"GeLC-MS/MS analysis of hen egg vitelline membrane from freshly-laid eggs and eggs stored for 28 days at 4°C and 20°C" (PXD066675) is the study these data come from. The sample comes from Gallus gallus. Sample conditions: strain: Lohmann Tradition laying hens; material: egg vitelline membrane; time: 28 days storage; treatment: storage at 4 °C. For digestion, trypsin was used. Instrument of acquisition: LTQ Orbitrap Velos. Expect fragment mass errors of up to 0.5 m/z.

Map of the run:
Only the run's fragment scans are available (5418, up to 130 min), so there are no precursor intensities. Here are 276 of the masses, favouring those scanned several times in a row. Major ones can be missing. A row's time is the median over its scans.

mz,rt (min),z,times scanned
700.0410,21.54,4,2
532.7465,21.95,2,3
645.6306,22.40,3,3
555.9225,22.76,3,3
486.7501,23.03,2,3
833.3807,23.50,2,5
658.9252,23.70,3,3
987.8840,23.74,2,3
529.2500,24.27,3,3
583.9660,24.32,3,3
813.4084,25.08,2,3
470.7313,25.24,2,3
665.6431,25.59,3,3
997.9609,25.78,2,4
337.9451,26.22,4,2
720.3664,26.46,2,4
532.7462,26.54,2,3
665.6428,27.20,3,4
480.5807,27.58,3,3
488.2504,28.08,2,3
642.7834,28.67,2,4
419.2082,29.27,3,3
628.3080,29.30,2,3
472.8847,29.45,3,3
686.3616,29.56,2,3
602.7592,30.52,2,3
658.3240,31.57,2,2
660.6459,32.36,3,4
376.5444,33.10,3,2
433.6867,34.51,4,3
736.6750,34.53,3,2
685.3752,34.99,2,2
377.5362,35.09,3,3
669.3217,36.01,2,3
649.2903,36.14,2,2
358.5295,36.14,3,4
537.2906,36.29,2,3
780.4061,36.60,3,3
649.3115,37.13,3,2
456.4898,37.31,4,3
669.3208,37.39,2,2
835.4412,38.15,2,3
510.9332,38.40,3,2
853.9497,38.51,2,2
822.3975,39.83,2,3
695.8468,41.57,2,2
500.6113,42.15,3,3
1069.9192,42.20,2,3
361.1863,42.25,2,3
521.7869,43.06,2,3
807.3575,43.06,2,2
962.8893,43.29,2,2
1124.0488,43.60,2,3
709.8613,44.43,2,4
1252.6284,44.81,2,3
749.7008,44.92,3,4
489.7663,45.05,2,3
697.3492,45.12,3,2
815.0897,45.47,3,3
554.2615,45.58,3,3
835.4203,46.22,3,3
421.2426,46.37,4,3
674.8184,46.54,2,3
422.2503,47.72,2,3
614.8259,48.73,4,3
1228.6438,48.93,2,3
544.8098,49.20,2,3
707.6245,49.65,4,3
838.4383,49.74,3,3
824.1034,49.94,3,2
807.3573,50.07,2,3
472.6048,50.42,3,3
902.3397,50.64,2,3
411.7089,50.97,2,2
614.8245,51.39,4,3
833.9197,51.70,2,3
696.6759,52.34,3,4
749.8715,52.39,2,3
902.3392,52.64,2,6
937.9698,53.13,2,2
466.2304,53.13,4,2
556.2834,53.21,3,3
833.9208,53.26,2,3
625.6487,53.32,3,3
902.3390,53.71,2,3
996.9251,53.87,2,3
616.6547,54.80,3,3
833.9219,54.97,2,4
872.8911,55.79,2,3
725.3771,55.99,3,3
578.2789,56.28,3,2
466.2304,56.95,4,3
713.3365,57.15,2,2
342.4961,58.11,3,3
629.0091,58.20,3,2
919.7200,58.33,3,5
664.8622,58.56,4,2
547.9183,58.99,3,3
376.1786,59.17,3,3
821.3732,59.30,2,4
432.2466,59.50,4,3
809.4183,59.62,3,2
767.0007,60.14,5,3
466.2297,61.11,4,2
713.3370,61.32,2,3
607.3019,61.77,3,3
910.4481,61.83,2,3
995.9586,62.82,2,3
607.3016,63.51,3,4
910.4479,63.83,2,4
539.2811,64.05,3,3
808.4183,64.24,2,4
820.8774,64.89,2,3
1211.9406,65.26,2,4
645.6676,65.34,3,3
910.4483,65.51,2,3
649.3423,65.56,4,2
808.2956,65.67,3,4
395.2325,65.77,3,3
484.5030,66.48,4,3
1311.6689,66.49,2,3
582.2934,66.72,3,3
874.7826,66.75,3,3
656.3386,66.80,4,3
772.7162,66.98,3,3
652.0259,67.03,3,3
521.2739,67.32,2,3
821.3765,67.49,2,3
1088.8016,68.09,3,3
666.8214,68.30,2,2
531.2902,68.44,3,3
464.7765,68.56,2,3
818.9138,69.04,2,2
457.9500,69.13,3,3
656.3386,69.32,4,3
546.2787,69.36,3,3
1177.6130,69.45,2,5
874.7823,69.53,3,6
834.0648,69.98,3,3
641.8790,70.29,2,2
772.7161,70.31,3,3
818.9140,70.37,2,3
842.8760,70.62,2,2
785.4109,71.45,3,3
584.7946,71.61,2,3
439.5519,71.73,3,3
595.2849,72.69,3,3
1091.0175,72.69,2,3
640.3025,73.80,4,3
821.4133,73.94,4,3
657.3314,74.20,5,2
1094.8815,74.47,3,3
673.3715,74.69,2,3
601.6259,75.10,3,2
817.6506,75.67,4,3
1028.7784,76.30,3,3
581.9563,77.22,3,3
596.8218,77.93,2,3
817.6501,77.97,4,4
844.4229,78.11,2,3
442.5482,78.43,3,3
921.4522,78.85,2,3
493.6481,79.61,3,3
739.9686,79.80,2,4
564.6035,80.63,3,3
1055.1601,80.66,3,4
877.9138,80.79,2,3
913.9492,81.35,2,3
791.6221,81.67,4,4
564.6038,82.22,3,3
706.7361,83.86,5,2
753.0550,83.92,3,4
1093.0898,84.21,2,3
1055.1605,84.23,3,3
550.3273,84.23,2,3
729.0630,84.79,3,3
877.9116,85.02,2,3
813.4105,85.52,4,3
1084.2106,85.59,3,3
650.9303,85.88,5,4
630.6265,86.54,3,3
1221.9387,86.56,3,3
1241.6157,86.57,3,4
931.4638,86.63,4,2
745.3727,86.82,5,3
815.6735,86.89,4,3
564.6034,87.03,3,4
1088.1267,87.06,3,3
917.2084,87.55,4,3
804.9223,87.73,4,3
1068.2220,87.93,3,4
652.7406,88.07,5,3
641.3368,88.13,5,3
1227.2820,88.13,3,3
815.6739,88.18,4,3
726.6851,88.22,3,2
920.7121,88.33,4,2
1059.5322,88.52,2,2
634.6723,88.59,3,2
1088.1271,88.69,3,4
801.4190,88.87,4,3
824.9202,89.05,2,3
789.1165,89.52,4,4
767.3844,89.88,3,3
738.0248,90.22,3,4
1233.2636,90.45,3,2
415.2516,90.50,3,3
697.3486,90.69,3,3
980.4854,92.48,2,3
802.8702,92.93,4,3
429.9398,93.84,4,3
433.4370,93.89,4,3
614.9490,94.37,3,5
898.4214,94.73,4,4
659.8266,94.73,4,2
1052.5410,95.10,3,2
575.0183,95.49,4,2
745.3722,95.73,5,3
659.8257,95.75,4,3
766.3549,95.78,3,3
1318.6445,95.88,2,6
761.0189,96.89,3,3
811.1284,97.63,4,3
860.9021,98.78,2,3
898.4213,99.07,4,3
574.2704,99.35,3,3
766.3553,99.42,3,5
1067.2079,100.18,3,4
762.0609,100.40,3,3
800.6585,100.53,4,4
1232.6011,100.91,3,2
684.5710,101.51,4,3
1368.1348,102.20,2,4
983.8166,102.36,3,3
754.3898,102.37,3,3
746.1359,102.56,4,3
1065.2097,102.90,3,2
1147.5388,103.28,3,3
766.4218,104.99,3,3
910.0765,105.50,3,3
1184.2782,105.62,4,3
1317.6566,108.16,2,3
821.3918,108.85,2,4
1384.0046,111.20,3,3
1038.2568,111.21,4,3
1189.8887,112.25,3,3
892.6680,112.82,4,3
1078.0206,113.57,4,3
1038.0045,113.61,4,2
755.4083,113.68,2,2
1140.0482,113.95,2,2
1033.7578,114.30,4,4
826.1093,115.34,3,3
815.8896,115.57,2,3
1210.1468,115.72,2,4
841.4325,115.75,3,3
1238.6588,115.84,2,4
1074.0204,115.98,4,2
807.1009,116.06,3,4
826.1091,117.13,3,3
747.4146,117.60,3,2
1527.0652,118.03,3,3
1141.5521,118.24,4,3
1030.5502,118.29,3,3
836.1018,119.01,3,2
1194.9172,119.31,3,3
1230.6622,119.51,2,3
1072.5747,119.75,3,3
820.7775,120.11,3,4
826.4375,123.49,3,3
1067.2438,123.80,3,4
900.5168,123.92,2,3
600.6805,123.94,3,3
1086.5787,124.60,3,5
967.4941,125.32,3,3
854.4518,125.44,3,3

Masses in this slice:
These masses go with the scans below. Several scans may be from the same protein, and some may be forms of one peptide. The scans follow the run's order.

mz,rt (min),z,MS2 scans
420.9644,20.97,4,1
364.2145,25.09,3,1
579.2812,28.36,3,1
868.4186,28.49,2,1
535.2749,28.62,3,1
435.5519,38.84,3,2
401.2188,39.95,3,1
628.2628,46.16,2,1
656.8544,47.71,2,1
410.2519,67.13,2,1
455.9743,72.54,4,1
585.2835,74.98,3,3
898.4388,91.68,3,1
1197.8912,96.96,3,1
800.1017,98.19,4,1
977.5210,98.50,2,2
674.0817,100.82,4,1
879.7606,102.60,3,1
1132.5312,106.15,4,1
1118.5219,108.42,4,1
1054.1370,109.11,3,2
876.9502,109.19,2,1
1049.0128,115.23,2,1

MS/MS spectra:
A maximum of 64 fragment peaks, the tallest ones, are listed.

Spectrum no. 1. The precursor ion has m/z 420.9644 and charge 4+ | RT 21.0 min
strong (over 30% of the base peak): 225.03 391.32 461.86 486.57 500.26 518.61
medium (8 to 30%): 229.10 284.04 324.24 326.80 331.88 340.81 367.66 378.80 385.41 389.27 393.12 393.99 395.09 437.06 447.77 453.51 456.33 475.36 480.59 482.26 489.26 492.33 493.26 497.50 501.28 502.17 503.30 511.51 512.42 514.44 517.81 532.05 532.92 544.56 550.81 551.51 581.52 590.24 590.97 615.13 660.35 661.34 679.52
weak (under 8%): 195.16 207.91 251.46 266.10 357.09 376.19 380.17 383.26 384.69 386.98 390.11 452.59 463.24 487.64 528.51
Proposed peptides: {"SHVEKVELVC[Carbamidomethyl]SEHK": "99%"}
Fragment matches: y2+ at 284.04 | y4+ at 500.26 | y5+ at 660.35 | y7++ at 437.06 | y9++ at 550.81 | y10++ at 615.13 | y11++ at 679.52 | y12+++ at 486.57 | b2+ at 225.03 | b3+ at 324.24 | b6++ at 340.81 | b8++ at 461.86 | b9++ at 511.51 | y5+ 13C at 661.34

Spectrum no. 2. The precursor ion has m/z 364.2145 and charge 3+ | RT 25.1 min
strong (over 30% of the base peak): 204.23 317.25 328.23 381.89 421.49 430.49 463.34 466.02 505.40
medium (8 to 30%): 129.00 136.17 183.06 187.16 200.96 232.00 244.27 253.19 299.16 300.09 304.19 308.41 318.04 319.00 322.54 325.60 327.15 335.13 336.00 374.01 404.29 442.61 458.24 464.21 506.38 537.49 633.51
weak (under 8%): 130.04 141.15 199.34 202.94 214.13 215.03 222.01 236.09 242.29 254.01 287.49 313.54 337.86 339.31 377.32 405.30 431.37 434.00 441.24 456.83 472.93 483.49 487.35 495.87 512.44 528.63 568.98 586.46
Proposed peptides: {"C[Carbamidomethyl]AIIKTSLGK": "99%"}
Fragment matches: y2+ at 204.23 | y4+ at 404.29 | y5+ at 505.40 | y5++ at 253.19 | y6+ at 633.51 | y7++ at 374.01 | y8++ at 430.49 | y9++ at 466.02 | b2+ at 232.00 | b4+ at 458.24 | b5+ at 586.46 | b9++ at 472.93 | y2-NH3+ at 187.16 | y3-H2O+ at 299.16 | b2-H2O+ at 214.13 | b3-H2O+ at 327.15 | y4+ 13C at 405.30 | y5+ 13C at 506.38

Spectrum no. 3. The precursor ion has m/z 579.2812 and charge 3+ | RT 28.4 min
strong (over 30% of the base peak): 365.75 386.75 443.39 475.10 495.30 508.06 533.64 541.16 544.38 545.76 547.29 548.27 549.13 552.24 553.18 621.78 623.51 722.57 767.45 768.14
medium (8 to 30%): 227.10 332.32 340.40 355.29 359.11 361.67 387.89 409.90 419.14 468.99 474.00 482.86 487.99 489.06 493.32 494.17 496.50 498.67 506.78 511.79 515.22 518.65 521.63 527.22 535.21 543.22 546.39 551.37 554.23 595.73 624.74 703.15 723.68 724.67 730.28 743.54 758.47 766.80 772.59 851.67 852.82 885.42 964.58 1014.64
Proposed peptides: {"C[Carbamidomethyl]KEQPELEVQYQGK": "99%"}
Fragment matches: y3+ at 332.32 | y4+ at 495.30 | y5+ at 623.51 | y6+ at 722.57 | y7+ at 851.67 | y8+ at 964.58 | y8++ at 482.86 | y9++ at 547.29 | b4+ at 546.39 | b6+ at 772.59 | b6++ at 386.75 | b7+ at 885.42 | b7++ at 443.39 | b8+ at 1014.64 | b8++ at 508.06 | b10++ at 621.78 | b11++ at 703.15 | y4+ 13C at 496.50 | y6+ 13C at 723.68 | y7+ 13C at 852.82

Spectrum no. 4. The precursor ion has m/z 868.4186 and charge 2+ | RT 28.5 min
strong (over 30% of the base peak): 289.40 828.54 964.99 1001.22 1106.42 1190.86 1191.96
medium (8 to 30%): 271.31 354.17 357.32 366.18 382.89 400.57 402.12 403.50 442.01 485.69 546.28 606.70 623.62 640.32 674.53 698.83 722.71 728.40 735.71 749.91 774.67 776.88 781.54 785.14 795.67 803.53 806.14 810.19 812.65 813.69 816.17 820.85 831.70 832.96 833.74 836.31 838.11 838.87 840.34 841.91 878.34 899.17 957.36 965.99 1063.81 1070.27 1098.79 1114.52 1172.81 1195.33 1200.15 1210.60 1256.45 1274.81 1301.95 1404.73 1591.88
The same neutral mass as scan 3, at another charge and at about the same time. Recurring here: that scan's b4+, y5+, y6+ and y8+.
Proposed peptides: {"C[Carbamidomethyl]KEQPELEVQYQGK": "98%"}
Fragment matches: y5+ at 623.62 | y6+ at 722.71 | y8+ at 964.99 | y10+ at 1190.86 | b2+ at 289.40 | b4+ at 546.28 | b11+ at 1404.73 | y7-H2O+ at 833.74 | y10-H2O+ at 1172.81 | y11-NH3+ at 1301.95 | b2-H2O+ at 271.31 | b3-H2O+ at 400.57 | y8+ 13C at 965.99 | y10+ 13C at 1191.96

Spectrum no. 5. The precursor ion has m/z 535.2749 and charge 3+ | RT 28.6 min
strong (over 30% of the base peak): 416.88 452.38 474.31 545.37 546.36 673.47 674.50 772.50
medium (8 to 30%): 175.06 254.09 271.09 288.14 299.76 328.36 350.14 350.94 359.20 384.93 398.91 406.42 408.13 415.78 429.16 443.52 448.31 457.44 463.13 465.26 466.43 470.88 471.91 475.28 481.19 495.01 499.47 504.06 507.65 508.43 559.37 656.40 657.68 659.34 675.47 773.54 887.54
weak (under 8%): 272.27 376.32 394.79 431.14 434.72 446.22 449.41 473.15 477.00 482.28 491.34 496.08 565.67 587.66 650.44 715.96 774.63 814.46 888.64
Proposed peptides: {"NRC[Carbamidomethyl]KGTDVQAWIR": "99%"}
Fragment matches: y1+ at 175.06 | y2+ at 288.14 | y3+ at 474.31 | y4+ at 545.37 | y5+ at 673.47 | y6+ at 772.50 | y7+ at 887.54 | y8++ at 495.01 | y10++ at 587.66 | b3+ at 431.14 | b4+ at 559.37 | b6++ at 359.20 | b7++ at 416.88 | b8++ at 466.43 | y5-NH3+ at 656.40 | b7-H2O+ at 814.46 | y3+ 13C at 475.28 | y4+ 13C at 546.36 | y5+ 13C at 674.50 | y6+ 13C at 773.54 | y7+ 13C at 888.64

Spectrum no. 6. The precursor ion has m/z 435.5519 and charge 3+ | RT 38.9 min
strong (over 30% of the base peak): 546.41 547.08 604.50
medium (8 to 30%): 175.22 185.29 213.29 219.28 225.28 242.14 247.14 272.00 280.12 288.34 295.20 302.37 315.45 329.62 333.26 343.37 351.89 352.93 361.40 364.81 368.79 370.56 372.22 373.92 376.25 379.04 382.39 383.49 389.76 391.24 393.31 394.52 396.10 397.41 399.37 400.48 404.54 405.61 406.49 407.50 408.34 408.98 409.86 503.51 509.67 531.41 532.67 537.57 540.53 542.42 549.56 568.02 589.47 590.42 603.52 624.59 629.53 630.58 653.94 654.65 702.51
Proposed peptides: {"KLDGQC[Carbamidomethyl]WEIR": "85%"}
Fragment matches: y1+ at 175.22 | y2+ at 288.34 | y4+ at 603.52 | y5++ at 382.39 | b5+ at 542.42 | b5++ at 272.00 | b6+ at 702.51 | b6++ at 351.89

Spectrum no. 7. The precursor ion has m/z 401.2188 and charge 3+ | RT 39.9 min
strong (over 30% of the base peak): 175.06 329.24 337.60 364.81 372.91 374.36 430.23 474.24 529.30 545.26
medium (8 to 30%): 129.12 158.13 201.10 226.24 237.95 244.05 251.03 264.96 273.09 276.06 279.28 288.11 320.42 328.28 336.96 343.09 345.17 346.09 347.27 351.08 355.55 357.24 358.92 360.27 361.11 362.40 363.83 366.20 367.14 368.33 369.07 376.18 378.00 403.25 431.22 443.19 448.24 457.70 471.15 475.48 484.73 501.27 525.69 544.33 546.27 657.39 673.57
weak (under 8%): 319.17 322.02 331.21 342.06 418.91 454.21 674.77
Proposed peptides: {"EANQTLGDLLK": "55%"}
Fragment matches: y5+ at 545.26 | y9++ at 501.27 | b2+ at 201.10 | b4+ at 443.19 | b5+ at 544.33 | b6+ at 657.39 | b6++ at 329.24 | y5++ or b5++ at 273.09 | y5+ 13C at 546.27

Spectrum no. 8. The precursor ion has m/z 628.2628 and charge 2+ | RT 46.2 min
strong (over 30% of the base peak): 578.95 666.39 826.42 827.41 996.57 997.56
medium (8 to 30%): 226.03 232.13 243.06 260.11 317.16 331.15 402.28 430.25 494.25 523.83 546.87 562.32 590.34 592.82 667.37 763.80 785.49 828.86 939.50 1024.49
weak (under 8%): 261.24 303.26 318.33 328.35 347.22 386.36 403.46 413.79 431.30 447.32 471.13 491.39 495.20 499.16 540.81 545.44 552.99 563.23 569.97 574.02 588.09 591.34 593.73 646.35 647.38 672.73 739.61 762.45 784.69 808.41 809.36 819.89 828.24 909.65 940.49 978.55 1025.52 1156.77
Proposed peptides: {"VC[Carbamidomethyl]GLC[Carbamidomethyl]GDFDGR": "99%"}
Fragment matches: y3+ at 347.22 | y4+ at 494.25 | y6+ at 666.39 | y7+ at 826.42 | y7++ at 413.79 | y8+ at 939.50 | y9+ at 996.57 | y10++ at 578.95 | b2+ at 260.11 | b3+ at 317.16 | b4+ at 430.25 | b5+ at 590.34 | b6+ at 647.38 | b7+ at 762.45 | b9+ at 1024.49 | y7-H2O+ at 808.41 | y7-NH3+ at 809.36 | y9-H2O+ at 978.55 | a4+ at 402.28 | a5+ at 562.32 | y2+ or a2+ at 232.13 | b4+ 13C at 431.30 | y4+ 13C at 495.20 | y6+ 13C at 667.37 | y7+ 13C at 827.41 | y8+ 13C at 940.49 | y9+ 13C at 997.56 | b9+ 13C at 1025.52

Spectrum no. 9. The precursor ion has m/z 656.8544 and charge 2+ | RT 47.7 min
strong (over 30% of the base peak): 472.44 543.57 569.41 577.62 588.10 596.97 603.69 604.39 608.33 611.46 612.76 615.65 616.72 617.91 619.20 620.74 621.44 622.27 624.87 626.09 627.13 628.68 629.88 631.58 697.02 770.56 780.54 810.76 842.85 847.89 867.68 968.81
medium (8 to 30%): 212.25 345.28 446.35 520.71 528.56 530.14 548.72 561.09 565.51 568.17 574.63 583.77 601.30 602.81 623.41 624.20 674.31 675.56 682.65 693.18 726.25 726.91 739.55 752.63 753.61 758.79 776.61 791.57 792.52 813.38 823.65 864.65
Proposed peptides: {"C[Carbamidomethyl]LATGPGIAPTVR": "98%"}
Fragment matches: y4+ at 472.44 | y5+ at 543.57 | y8+ at 810.76 | y9+ at 867.68 | y10+ at 968.81 | y11++ at 520.71 | b3+ at 345.28 | b4+ at 446.35 | b8+ at 770.56 | b8-H2O+ at 752.63 | b9-H2O+ at 823.65

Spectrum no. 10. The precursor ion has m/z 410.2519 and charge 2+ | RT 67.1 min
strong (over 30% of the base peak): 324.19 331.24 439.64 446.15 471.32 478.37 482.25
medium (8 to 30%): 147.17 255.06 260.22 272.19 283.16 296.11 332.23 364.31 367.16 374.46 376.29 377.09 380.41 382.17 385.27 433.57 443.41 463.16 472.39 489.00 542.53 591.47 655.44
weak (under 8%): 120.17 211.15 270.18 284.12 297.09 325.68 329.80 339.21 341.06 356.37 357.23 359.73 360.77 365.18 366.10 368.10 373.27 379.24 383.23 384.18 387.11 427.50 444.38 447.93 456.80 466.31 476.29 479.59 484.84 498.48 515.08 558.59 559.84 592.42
Proposed peptides: {"EVLFAIK": "99%"}
Fragment matches: y1+ at 147.17 | y2+ at 260.22 | y3+ at 331.24 | y4+ at 478.37 | y5+ at 591.47 | b2-H2O+ at 211.15 | b3-H2O+ at 324.19 | b4-H2O+ at 471.32 | b6-H2O+ at 655.44 | Imm-F at 120.17 | b4-H2O+ 13C at 472.39 | y5+ 13C at 592.42

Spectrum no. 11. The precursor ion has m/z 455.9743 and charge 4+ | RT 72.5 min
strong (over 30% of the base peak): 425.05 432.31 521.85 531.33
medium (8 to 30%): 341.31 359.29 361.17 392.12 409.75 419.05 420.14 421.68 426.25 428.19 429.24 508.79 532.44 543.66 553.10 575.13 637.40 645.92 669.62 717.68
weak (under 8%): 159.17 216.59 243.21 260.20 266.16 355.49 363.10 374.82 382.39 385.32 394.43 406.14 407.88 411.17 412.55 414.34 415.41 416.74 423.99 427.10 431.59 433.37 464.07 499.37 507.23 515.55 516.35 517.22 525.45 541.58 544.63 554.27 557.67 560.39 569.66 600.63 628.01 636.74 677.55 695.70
Proposed peptides: {"KIVSDGN[Deamidated]GM[Oxidation]NAWVAWR": "60%", "KIVSDGNGM[Oxidation]N[Deamidated]AWVAWR": "30%"}
Fragment matches for the leading candidate: y2+ at 361.17 | y3+ at 432.31 | y4+ at 531.33 | y5+ at 717.68 | y5++ at 359.29 | b3+ at 341.31 | b4+ at 428.19 | b11++ at 553.10 | b12++ at 645.92 | Imm-W at 159.17 | y3+ 13C at 433.37 | y4+ 13C at 532.44

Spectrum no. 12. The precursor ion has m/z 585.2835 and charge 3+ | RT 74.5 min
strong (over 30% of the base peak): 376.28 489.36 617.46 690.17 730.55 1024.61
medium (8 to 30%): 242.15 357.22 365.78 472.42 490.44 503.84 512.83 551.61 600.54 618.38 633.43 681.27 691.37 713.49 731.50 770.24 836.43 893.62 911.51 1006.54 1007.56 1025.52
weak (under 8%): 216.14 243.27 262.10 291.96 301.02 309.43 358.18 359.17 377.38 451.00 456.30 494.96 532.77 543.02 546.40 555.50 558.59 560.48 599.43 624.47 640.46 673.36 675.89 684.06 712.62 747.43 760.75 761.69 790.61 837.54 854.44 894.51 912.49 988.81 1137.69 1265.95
Proposed peptides: {"NTDGSTDYGILQINSR": "99%"}
Fragment matches: y3+ at 376.28 | y4+ at 489.36 | y5+ at 617.46 | y5++ at 309.43 | y6+ at 730.55 | y6++ at 365.78 | y8++ at 451.00 | y11++ at 640.46 | y12++ at 684.06 | y14++ at 770.24 | b2+ at 216.14 | b8+ at 854.44 | b9+ at 911.51 | b9++ at 456.30 | b10+ at 1024.61 | b10++ at 512.83 | b11+ at 1137.69 | b12++ at 633.43 | b13++ at 690.17 | b15++ at 790.61 | y4-NH3+ at 472.42 | y5-H2O+ at 599.43 | y6-NH3+ at 713.49 | b7-H2O+ at 673.36 | b8-H2O+ at 836.43 | b10-H2O+ at 1006.54 | b10-H2O++ at 503.84 | b11-H2O++ at 560.48 | b12-H2O++ at 624.47 | y3+ 13C at 377.38 | y4+ 13C at 490.44 | y5+ 13C at 618.38 | y6+ 13C at 731.50 | b8-H2O+ 13C at 837.54 | b9+ 13C at 912.49 | b10-H2O+ 13C at 1007.56 | b10+ 13C at 1025.52

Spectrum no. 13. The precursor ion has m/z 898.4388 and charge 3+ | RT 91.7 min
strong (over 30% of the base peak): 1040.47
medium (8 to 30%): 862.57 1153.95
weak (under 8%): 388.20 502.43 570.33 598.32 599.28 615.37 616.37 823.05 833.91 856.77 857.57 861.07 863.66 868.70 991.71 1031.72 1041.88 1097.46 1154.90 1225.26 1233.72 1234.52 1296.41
Proposed peptides: {"NLC[Carbamidomethyl]NIPC[Carbamidomethyl]SALLSSDITASVNC[Carbamidomethyl]AK[Carbamidomethyl]K": "20%", "NLC[Carbamidomethyl]NIPC[Carbamidomethyl]SALLSSD[Carbamidomethyl]ITASVNC[Carbamidomethyl]AKK": "15%"}
Fragment matches for the leading candidate: y19++ at 1040.47 | y21++ at 1153.95 | y22++ at 1233.72 | y22+++ at 823.05 | b3+ at 388.20 | b5+ at 615.37 | b5-NH3+ at 598.32 | b5-NH3+ 13C at 599.28 | b5+ 13C at 616.37

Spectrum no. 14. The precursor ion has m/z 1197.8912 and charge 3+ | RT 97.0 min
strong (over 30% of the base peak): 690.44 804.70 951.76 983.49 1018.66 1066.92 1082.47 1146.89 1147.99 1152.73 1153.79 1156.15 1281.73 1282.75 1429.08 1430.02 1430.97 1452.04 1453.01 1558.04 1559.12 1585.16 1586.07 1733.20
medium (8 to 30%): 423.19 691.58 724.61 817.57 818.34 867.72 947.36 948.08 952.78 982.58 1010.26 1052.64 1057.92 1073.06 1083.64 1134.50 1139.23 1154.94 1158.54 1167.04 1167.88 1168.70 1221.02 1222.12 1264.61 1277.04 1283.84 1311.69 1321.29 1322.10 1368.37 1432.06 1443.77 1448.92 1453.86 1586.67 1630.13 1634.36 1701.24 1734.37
Proposed peptides: {"HGLDNYRGYSLGN[Deamidated]WVC[Carbamidomethyl]AAKFESNFNTQATNR": "70%", "HGLDN[Deamidated]YRGYSLGNWVC[Carbamidomethyl]AAKFESNFNTQATNR": "10%"}
Fragment matches for the leading candidate: y6+ at 690.44 | y7+ at 804.70 | y8+ at 951.76 | y10+ at 1152.73 | y11+ at 1281.73 | y12+ at 1429.08 | y20++ at 1158.54 | y27++ at 1585.16 | b11+ at 1277.04 | b13+ at 1448.92 | b15++ at 867.72 | b18++ at 1018.66 | b19++ at 1082.47 | b20++ at 1156.15 | b21++ at 1221.02 | b23++ at 1321.29 | b25++ at 1452.04 | y6+ 13C at 691.58 | y8+ 13C at 952.78

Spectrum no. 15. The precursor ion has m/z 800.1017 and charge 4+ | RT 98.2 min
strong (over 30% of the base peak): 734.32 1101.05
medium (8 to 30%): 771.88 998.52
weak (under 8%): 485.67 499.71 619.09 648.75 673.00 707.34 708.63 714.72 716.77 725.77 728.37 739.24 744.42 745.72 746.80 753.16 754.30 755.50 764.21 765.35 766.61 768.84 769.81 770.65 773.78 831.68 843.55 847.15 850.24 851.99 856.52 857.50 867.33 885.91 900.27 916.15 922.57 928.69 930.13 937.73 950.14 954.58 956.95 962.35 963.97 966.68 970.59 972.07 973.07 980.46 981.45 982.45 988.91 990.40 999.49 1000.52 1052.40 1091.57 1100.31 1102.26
Proposed peptides: {"GGHWSC[Carbamidomethyl]ISLPC[Carbamidomethyl]SGSC[Carbamidomethyl]SIDGGFHITTFDNK": "90%"}
Fragment matches: y20+++ at 734.32 | y21+++ at 771.88 | b9+ at 998.52 | b9+ 13C at 999.49

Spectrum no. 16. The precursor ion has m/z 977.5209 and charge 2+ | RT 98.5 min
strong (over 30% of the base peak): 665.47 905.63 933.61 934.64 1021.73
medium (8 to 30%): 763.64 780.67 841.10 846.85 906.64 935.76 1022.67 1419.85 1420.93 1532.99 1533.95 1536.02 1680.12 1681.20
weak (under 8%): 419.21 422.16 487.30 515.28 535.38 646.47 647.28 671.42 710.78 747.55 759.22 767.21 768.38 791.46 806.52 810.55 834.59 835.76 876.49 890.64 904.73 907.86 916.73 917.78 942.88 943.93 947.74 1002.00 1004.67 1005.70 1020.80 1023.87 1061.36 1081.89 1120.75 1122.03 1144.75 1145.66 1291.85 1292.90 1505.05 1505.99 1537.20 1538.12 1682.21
Proposed peptides: {"YVRPGGGFVPNFQLFQK": "99%"}
Fragment matches: y4+ at 535.38 | y6+ at 810.55 | y8+ at 1021.73 | y9+ at 1120.75 | y14+ at 1536.02 | y15++ at 846.85 | b8+ at 834.59 | b9+ at 933.61 | b11+ at 1144.75 | b12+ at 1291.85 | b13+ at 1419.85 | b14+ at 1532.99 | b15+ at 1680.12 | y8-NH3+ at 1004.67 | b9-NH3+ at 916.73 | a9+ at 905.63 | a14+ at 1505.05 | b8+ 13C at 835.76 | y8+ 13C at 1022.67 | b11+ 13C at 1145.66 | b12+ 13C at 1292.90 | b13+ 13C at 1420.93 | b14+ 13C at 1533.95 | y14+ 13C at 1537.20

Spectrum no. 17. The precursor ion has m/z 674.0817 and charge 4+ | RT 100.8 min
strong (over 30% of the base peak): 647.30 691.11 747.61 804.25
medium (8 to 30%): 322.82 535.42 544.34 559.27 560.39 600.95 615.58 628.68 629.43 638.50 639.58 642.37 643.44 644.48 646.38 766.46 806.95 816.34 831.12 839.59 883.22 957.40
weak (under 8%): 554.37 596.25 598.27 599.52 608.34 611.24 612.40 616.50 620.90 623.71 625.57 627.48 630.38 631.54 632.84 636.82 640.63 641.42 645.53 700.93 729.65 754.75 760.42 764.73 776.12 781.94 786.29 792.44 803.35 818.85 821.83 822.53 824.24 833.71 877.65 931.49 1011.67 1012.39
Proposed peptides: {"[Carbamidomethyl]-NLC[Carbamidomethyl]NIPC[Carbamidomethyl]SALLSSDITASVNC[Carbamidomethyl]AKK": "35%"}
Fragment matches: y12++ at 647.30 | y13++ at 691.11 | y14++ at 747.61 | y15++ at 804.25 | y16++ at 839.59 | y17++ at 883.22 | y18+++ at 642.37 | y19++ at 1011.67 | b4+ at 559.27 | b9++ at 544.34 | b10++ at 600.95 | y12-H2O++ at 638.50

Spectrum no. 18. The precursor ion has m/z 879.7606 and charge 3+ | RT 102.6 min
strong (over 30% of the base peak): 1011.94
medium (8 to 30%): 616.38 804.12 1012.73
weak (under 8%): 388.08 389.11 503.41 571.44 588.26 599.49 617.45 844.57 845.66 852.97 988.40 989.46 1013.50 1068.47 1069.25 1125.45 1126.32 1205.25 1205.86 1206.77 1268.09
Proposed peptides: {"N[Deamidated]LC[Carbamidomethyl]NIPC[Carbamidomethyl]SALLSSDITASVNC[Carbamidomethyl]AKK": "40%", "NLC[Carbamidomethyl]N[Deamidated]IPC[Carbamidomethyl]SALLSSDITASVNC[Carbamidomethyl]AKK": "35%", "NLC[Carbamidomethyl]NIPC[Carbamidomethyl]SALLSSDITASVN[Deamidated]C[Carbamidomethyl]AKK": "10%"}
Fragment matches for the leading candidate: y19++ at 1011.94 | y20++ at 1068.47 | y21++ at 1125.45 | y22++ at 1205.25 | b4+ at 503.41 | b5+ at 616.38 | y15++ or y22+++ at 804.12 | b5+ 13C at 617.45

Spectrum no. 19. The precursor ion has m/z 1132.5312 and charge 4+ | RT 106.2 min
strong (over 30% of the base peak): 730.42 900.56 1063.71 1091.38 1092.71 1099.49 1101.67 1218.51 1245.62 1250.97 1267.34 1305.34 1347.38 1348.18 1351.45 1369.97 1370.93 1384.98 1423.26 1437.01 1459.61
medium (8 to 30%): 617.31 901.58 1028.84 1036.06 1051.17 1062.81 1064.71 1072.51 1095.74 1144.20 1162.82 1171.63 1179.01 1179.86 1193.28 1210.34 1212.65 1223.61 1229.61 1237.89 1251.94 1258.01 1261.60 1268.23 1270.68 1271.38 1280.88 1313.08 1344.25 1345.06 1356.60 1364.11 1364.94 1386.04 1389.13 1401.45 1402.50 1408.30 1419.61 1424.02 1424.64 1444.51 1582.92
Proposed peptides: not identified

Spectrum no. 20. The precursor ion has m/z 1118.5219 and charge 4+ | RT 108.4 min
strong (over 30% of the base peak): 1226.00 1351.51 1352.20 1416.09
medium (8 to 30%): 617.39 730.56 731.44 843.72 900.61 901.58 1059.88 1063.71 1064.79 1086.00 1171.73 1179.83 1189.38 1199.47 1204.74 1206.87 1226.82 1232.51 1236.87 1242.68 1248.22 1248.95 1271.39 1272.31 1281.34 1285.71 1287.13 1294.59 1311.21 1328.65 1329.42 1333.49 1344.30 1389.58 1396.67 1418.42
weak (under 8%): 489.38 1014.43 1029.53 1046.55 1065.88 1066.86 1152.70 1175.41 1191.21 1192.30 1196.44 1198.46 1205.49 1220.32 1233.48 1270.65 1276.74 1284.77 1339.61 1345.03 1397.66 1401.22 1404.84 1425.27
Proposed peptides: {"GYSLGNWVC[Carbamidomethyl]AAKFESNFN[Deamidated]TQATNRNTDGSTDYGILQINSR": "25%", "GYSLGNWVC[Carbamidomethyl]AAKFESNFNTQATNRN[Deamidated]TDGSTDYGILQINSR": "20%", "GYSLGNWVC[Carbamidomethyl]AAKFESNFNTQATN[Deamidated]RNTDGSTDYGILQINSR": "20%", "GYSLGNWVC[Carbamidomethyl]AAKFESNFNTQ[Deamidated]ATNRNTDGSTDYGILQINSR": "10%"}
Fragment matches for the leading candidate: y4+ at 489.38 | y5+ at 617.39 | y6+ at 730.56 | y7+ at 843.72 | y8+ at 900.61 | y9+ at 1063.71 | y23++ at 1270.65 | y24++ at 1344.30 | y25++ at 1401.22 | b34+++ at 1248.22 | b36+++ at 1328.65 | y9-NH3+ at 1046.55 | y33-H2O+++ at 1226.00 | y6+ 13C at 731.44

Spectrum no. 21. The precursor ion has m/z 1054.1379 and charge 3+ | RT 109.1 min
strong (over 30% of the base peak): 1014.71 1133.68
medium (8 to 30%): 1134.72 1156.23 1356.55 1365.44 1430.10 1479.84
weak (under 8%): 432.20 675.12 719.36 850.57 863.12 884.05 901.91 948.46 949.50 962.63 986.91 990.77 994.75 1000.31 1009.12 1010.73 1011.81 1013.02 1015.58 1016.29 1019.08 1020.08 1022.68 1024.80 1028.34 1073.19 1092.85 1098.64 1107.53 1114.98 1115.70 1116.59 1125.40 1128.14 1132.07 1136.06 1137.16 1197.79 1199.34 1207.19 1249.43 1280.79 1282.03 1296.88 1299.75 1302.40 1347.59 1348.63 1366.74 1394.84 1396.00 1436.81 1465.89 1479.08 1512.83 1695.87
Proposed peptides: {"EGQC[Carbamidomethyl]C[Carbamidomethyl]SQC[Carbamidomethyl]QQVAC[Carbamidomethyl]VANFPFGSVTIEVGK": "90%"}
Fragment matches: y4+ at 432.20 | y11+ at 1133.68 | y12+ at 1280.79 | y13+ at 1394.84 | y14+ at 1465.89 | y16++ at 863.12 | b14+ at 1695.87 | b15++ at 884.05 | b17++ at 1014.71 | b25++ at 1430.10 | y11-H2O+ at 1115.70 | b11-H2O+ at 1347.59 | y21++ or b20-H2O++ at 1156.23 | b24-H2O++ or b24-NH3++ at 1356.55 | b11+ or b24++ at 1365.44 | y11+ 13C at 1134.72 | y13+ 13C at 1396.00

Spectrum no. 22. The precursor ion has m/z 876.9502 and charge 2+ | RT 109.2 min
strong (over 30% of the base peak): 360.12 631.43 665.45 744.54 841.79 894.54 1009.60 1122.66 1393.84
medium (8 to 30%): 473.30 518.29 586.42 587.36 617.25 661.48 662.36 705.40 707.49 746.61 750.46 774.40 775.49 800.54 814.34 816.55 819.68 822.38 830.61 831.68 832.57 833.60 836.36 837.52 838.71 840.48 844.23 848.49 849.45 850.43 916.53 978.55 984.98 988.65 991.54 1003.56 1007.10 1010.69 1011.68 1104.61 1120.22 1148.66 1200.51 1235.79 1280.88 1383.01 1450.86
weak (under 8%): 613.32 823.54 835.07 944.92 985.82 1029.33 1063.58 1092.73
Proposed peptides: {"ADIAFLIDGSYNIGQR": "99%"}
Fragment matches: y3+ at 360.12 | y4+ at 473.30 | y5+ at 587.36 | y6+ at 750.46 | y7+ at 837.52 | y8+ at 894.54 | y9+ at 1009.60 | y10+ at 1122.66 | y11+ at 1235.79 | y15++ at 841.79 | b5+ at 518.29 | b6+ at 631.43 | b7+ at 744.54 | b9+ at 916.53 | b10+ at 1003.56 | b13+ at 1393.84 | b14+ at 1450.86 | y9-H2O+ at 991.54 | y10-H2O+ at 1104.61 | b6-H2O+ at 613.32 | b11-H2O+ at 1148.66 | y7+ 13C at 838.71 | y9+ 13C at 1010.69

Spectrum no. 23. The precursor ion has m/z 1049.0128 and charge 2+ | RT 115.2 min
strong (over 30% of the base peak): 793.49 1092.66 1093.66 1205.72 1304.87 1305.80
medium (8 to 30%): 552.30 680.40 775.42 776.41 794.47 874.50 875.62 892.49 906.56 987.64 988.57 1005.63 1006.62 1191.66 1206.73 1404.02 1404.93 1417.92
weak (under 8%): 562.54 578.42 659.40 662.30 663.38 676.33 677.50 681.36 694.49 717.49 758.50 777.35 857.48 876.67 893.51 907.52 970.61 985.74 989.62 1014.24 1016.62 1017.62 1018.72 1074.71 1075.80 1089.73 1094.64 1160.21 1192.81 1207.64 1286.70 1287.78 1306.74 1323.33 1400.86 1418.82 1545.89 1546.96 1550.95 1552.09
Proposed peptides: {"NTDDTFVVIGEIIQC[Carbamidomethyl]GTSK": "99%"}
Fragment matches: y5+ at 552.30 | y6+ at 680.40 | y8+ at 906.56 | y10+ at 1092.66 | y11+ at 1205.72 | y12+ at 1304.87 | y13+ at 1404.02 | y14+ at 1550.95 | b6+ at 694.49 | b8+ at 892.49 | b9+ at 1005.63 | b11+ at 1191.66 | b13+ at 1417.92 | b14+ at 1545.89 | y6-NH3+ at 663.38 | y9-H2O+ at 1017.62 | y10-H2O+ at 1074.71 | b6-H2O+ at 676.33 | b7-H2O+ at 775.42 | b7-NH3+ at 776.41 | b8-H2O+ at 874.50 | b9-H2O+ at 987.64 | b9-NH3+ at 988.57 | b13-NH3+ at 1400.86 | y7+ or b7+ at 793.49 | y6+ 13C at 681.36 | b7-NH3+ 13C at 777.35 | b8+ 13C at 893.51 | y8+ 13C at 907.52 | b9-NH3+ 13C at 989.62 | b9+ 13C at 1006.62 | y10+ 13C at 1093.66 | b11+ 13C at 1192.81 | y11+ 13C at 1206.73 | y12+ 13C at 1305.80 | y13+ 13C at 1404.93 | b13+ 13C at 1418.82 | y14+ 13C at 1552.09

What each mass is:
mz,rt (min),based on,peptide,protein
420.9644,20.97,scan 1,SHVEKVELVC[Carbamidomethyl]SEHK,MUC5B
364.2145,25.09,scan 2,C[Carbamidomethyl]AIIKTSLGK,HEP21
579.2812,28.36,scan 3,C[Carbamidomethyl]KEQPELEVQYQGK,FST
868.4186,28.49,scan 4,C[Carbamidomethyl]KEQPELEVQYQGK,FST
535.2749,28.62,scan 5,NRC[Carbamidomethyl]KGTDVQAWIR,LYZ
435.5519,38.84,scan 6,KLDGQC[Carbamidomethyl]WEIR,C8G
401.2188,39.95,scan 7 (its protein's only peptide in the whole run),EANQTLGDLLK (uncertain),"Cardiac muscle factor 1 CMF1 (Q98940), if the peptide is right (rests on one peptide)"
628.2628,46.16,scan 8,VC[Carbamidomethyl]GLC[Carbamidomethyl]GDFDGR,MUC5B
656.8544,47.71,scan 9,C[Carbamidomethyl]LATGPGIAPTVR,FLNB
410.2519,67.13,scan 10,EVLFAIK,COCH
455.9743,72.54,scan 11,KIVSDGN[Deamidated]GM[Oxidation]NAWVAWR (uncertain),LYZ
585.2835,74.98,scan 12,NTDGSTDYGILQINSR,LYZ
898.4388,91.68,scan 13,NLC[Carbamidomethyl]NIPC[Carbamidomethyl]SALLSSDITASVNC[Carbamidomethyl]AK[Carbamidomethyl]K (only a guess),"LYZ, if the peptide is right"
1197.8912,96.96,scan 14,HGLDNYRGYSLGN[Deamidated]WVC[Carbamidomethyl]AAKFESNFNTQATNR (uncertain),"LYZ, if the peptide is right"
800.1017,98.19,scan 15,GGHWSC[Carbamidomethyl]ISLPC[Carbamidomethyl]SGSC[Carbamidomethyl]SIDGGFHITTFDNK,a variant or close relative of MUC5B
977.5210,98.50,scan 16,YVRPGGGFVPNFQLFQK,GPX3
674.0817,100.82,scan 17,[Carbamidomethyl]-NLC[Carbamidomethyl]NIPC[Carbamidomethyl]SALLSSDITASVNC[Carbamidomethyl]AKK (only a guess),"LYZ, if the peptide is right"
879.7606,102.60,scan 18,N[Deamidated]LC[Carbamidomethyl]NIPC[Carbamidomethyl]SALLSSDITASVNC[Carbamidomethyl]AKK (site uncertain),LYZ
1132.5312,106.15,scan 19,unknown,-
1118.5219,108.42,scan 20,GYSLGNWVC[Carbamidomethyl]AAKFESNFN[Deamidated]TQATNRNTDGSTDYGILQINSR (only a guess),"LYZ, if the peptide is right"
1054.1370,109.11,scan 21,EGQC[Carbamidomethyl]C[Carbamidomethyl]SQC[Carbamidomethyl]QQVAC[Carbamidomethyl]VANFPFGSVTIEVGK,MUC5B
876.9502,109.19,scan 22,ADIAFLIDGSYNIGQR,COCH
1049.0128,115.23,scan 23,NTDDTFVVIGEIIQC[Carbamidomethyl]GTSK,MUC5B

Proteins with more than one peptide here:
- Scans 1, 8, 15, 21 and 23: 5 peptides of Mucin-5B (MUC5B, Q98UI9) or of its close relatives.
- Scans 5, 11, 12 and 18: 4 peptides of Lysozyme C (LYZ, P00698). These scans cover residues 64-79 and 92-143 of its 147 residues. Scans 13, 14, 17 and 20 may belong here too.
- Scans 10 and 22: 2 peptides of Cochlin (COCH, O42163). These scans cover residues 161-176 and 224-230 of its 547 residues.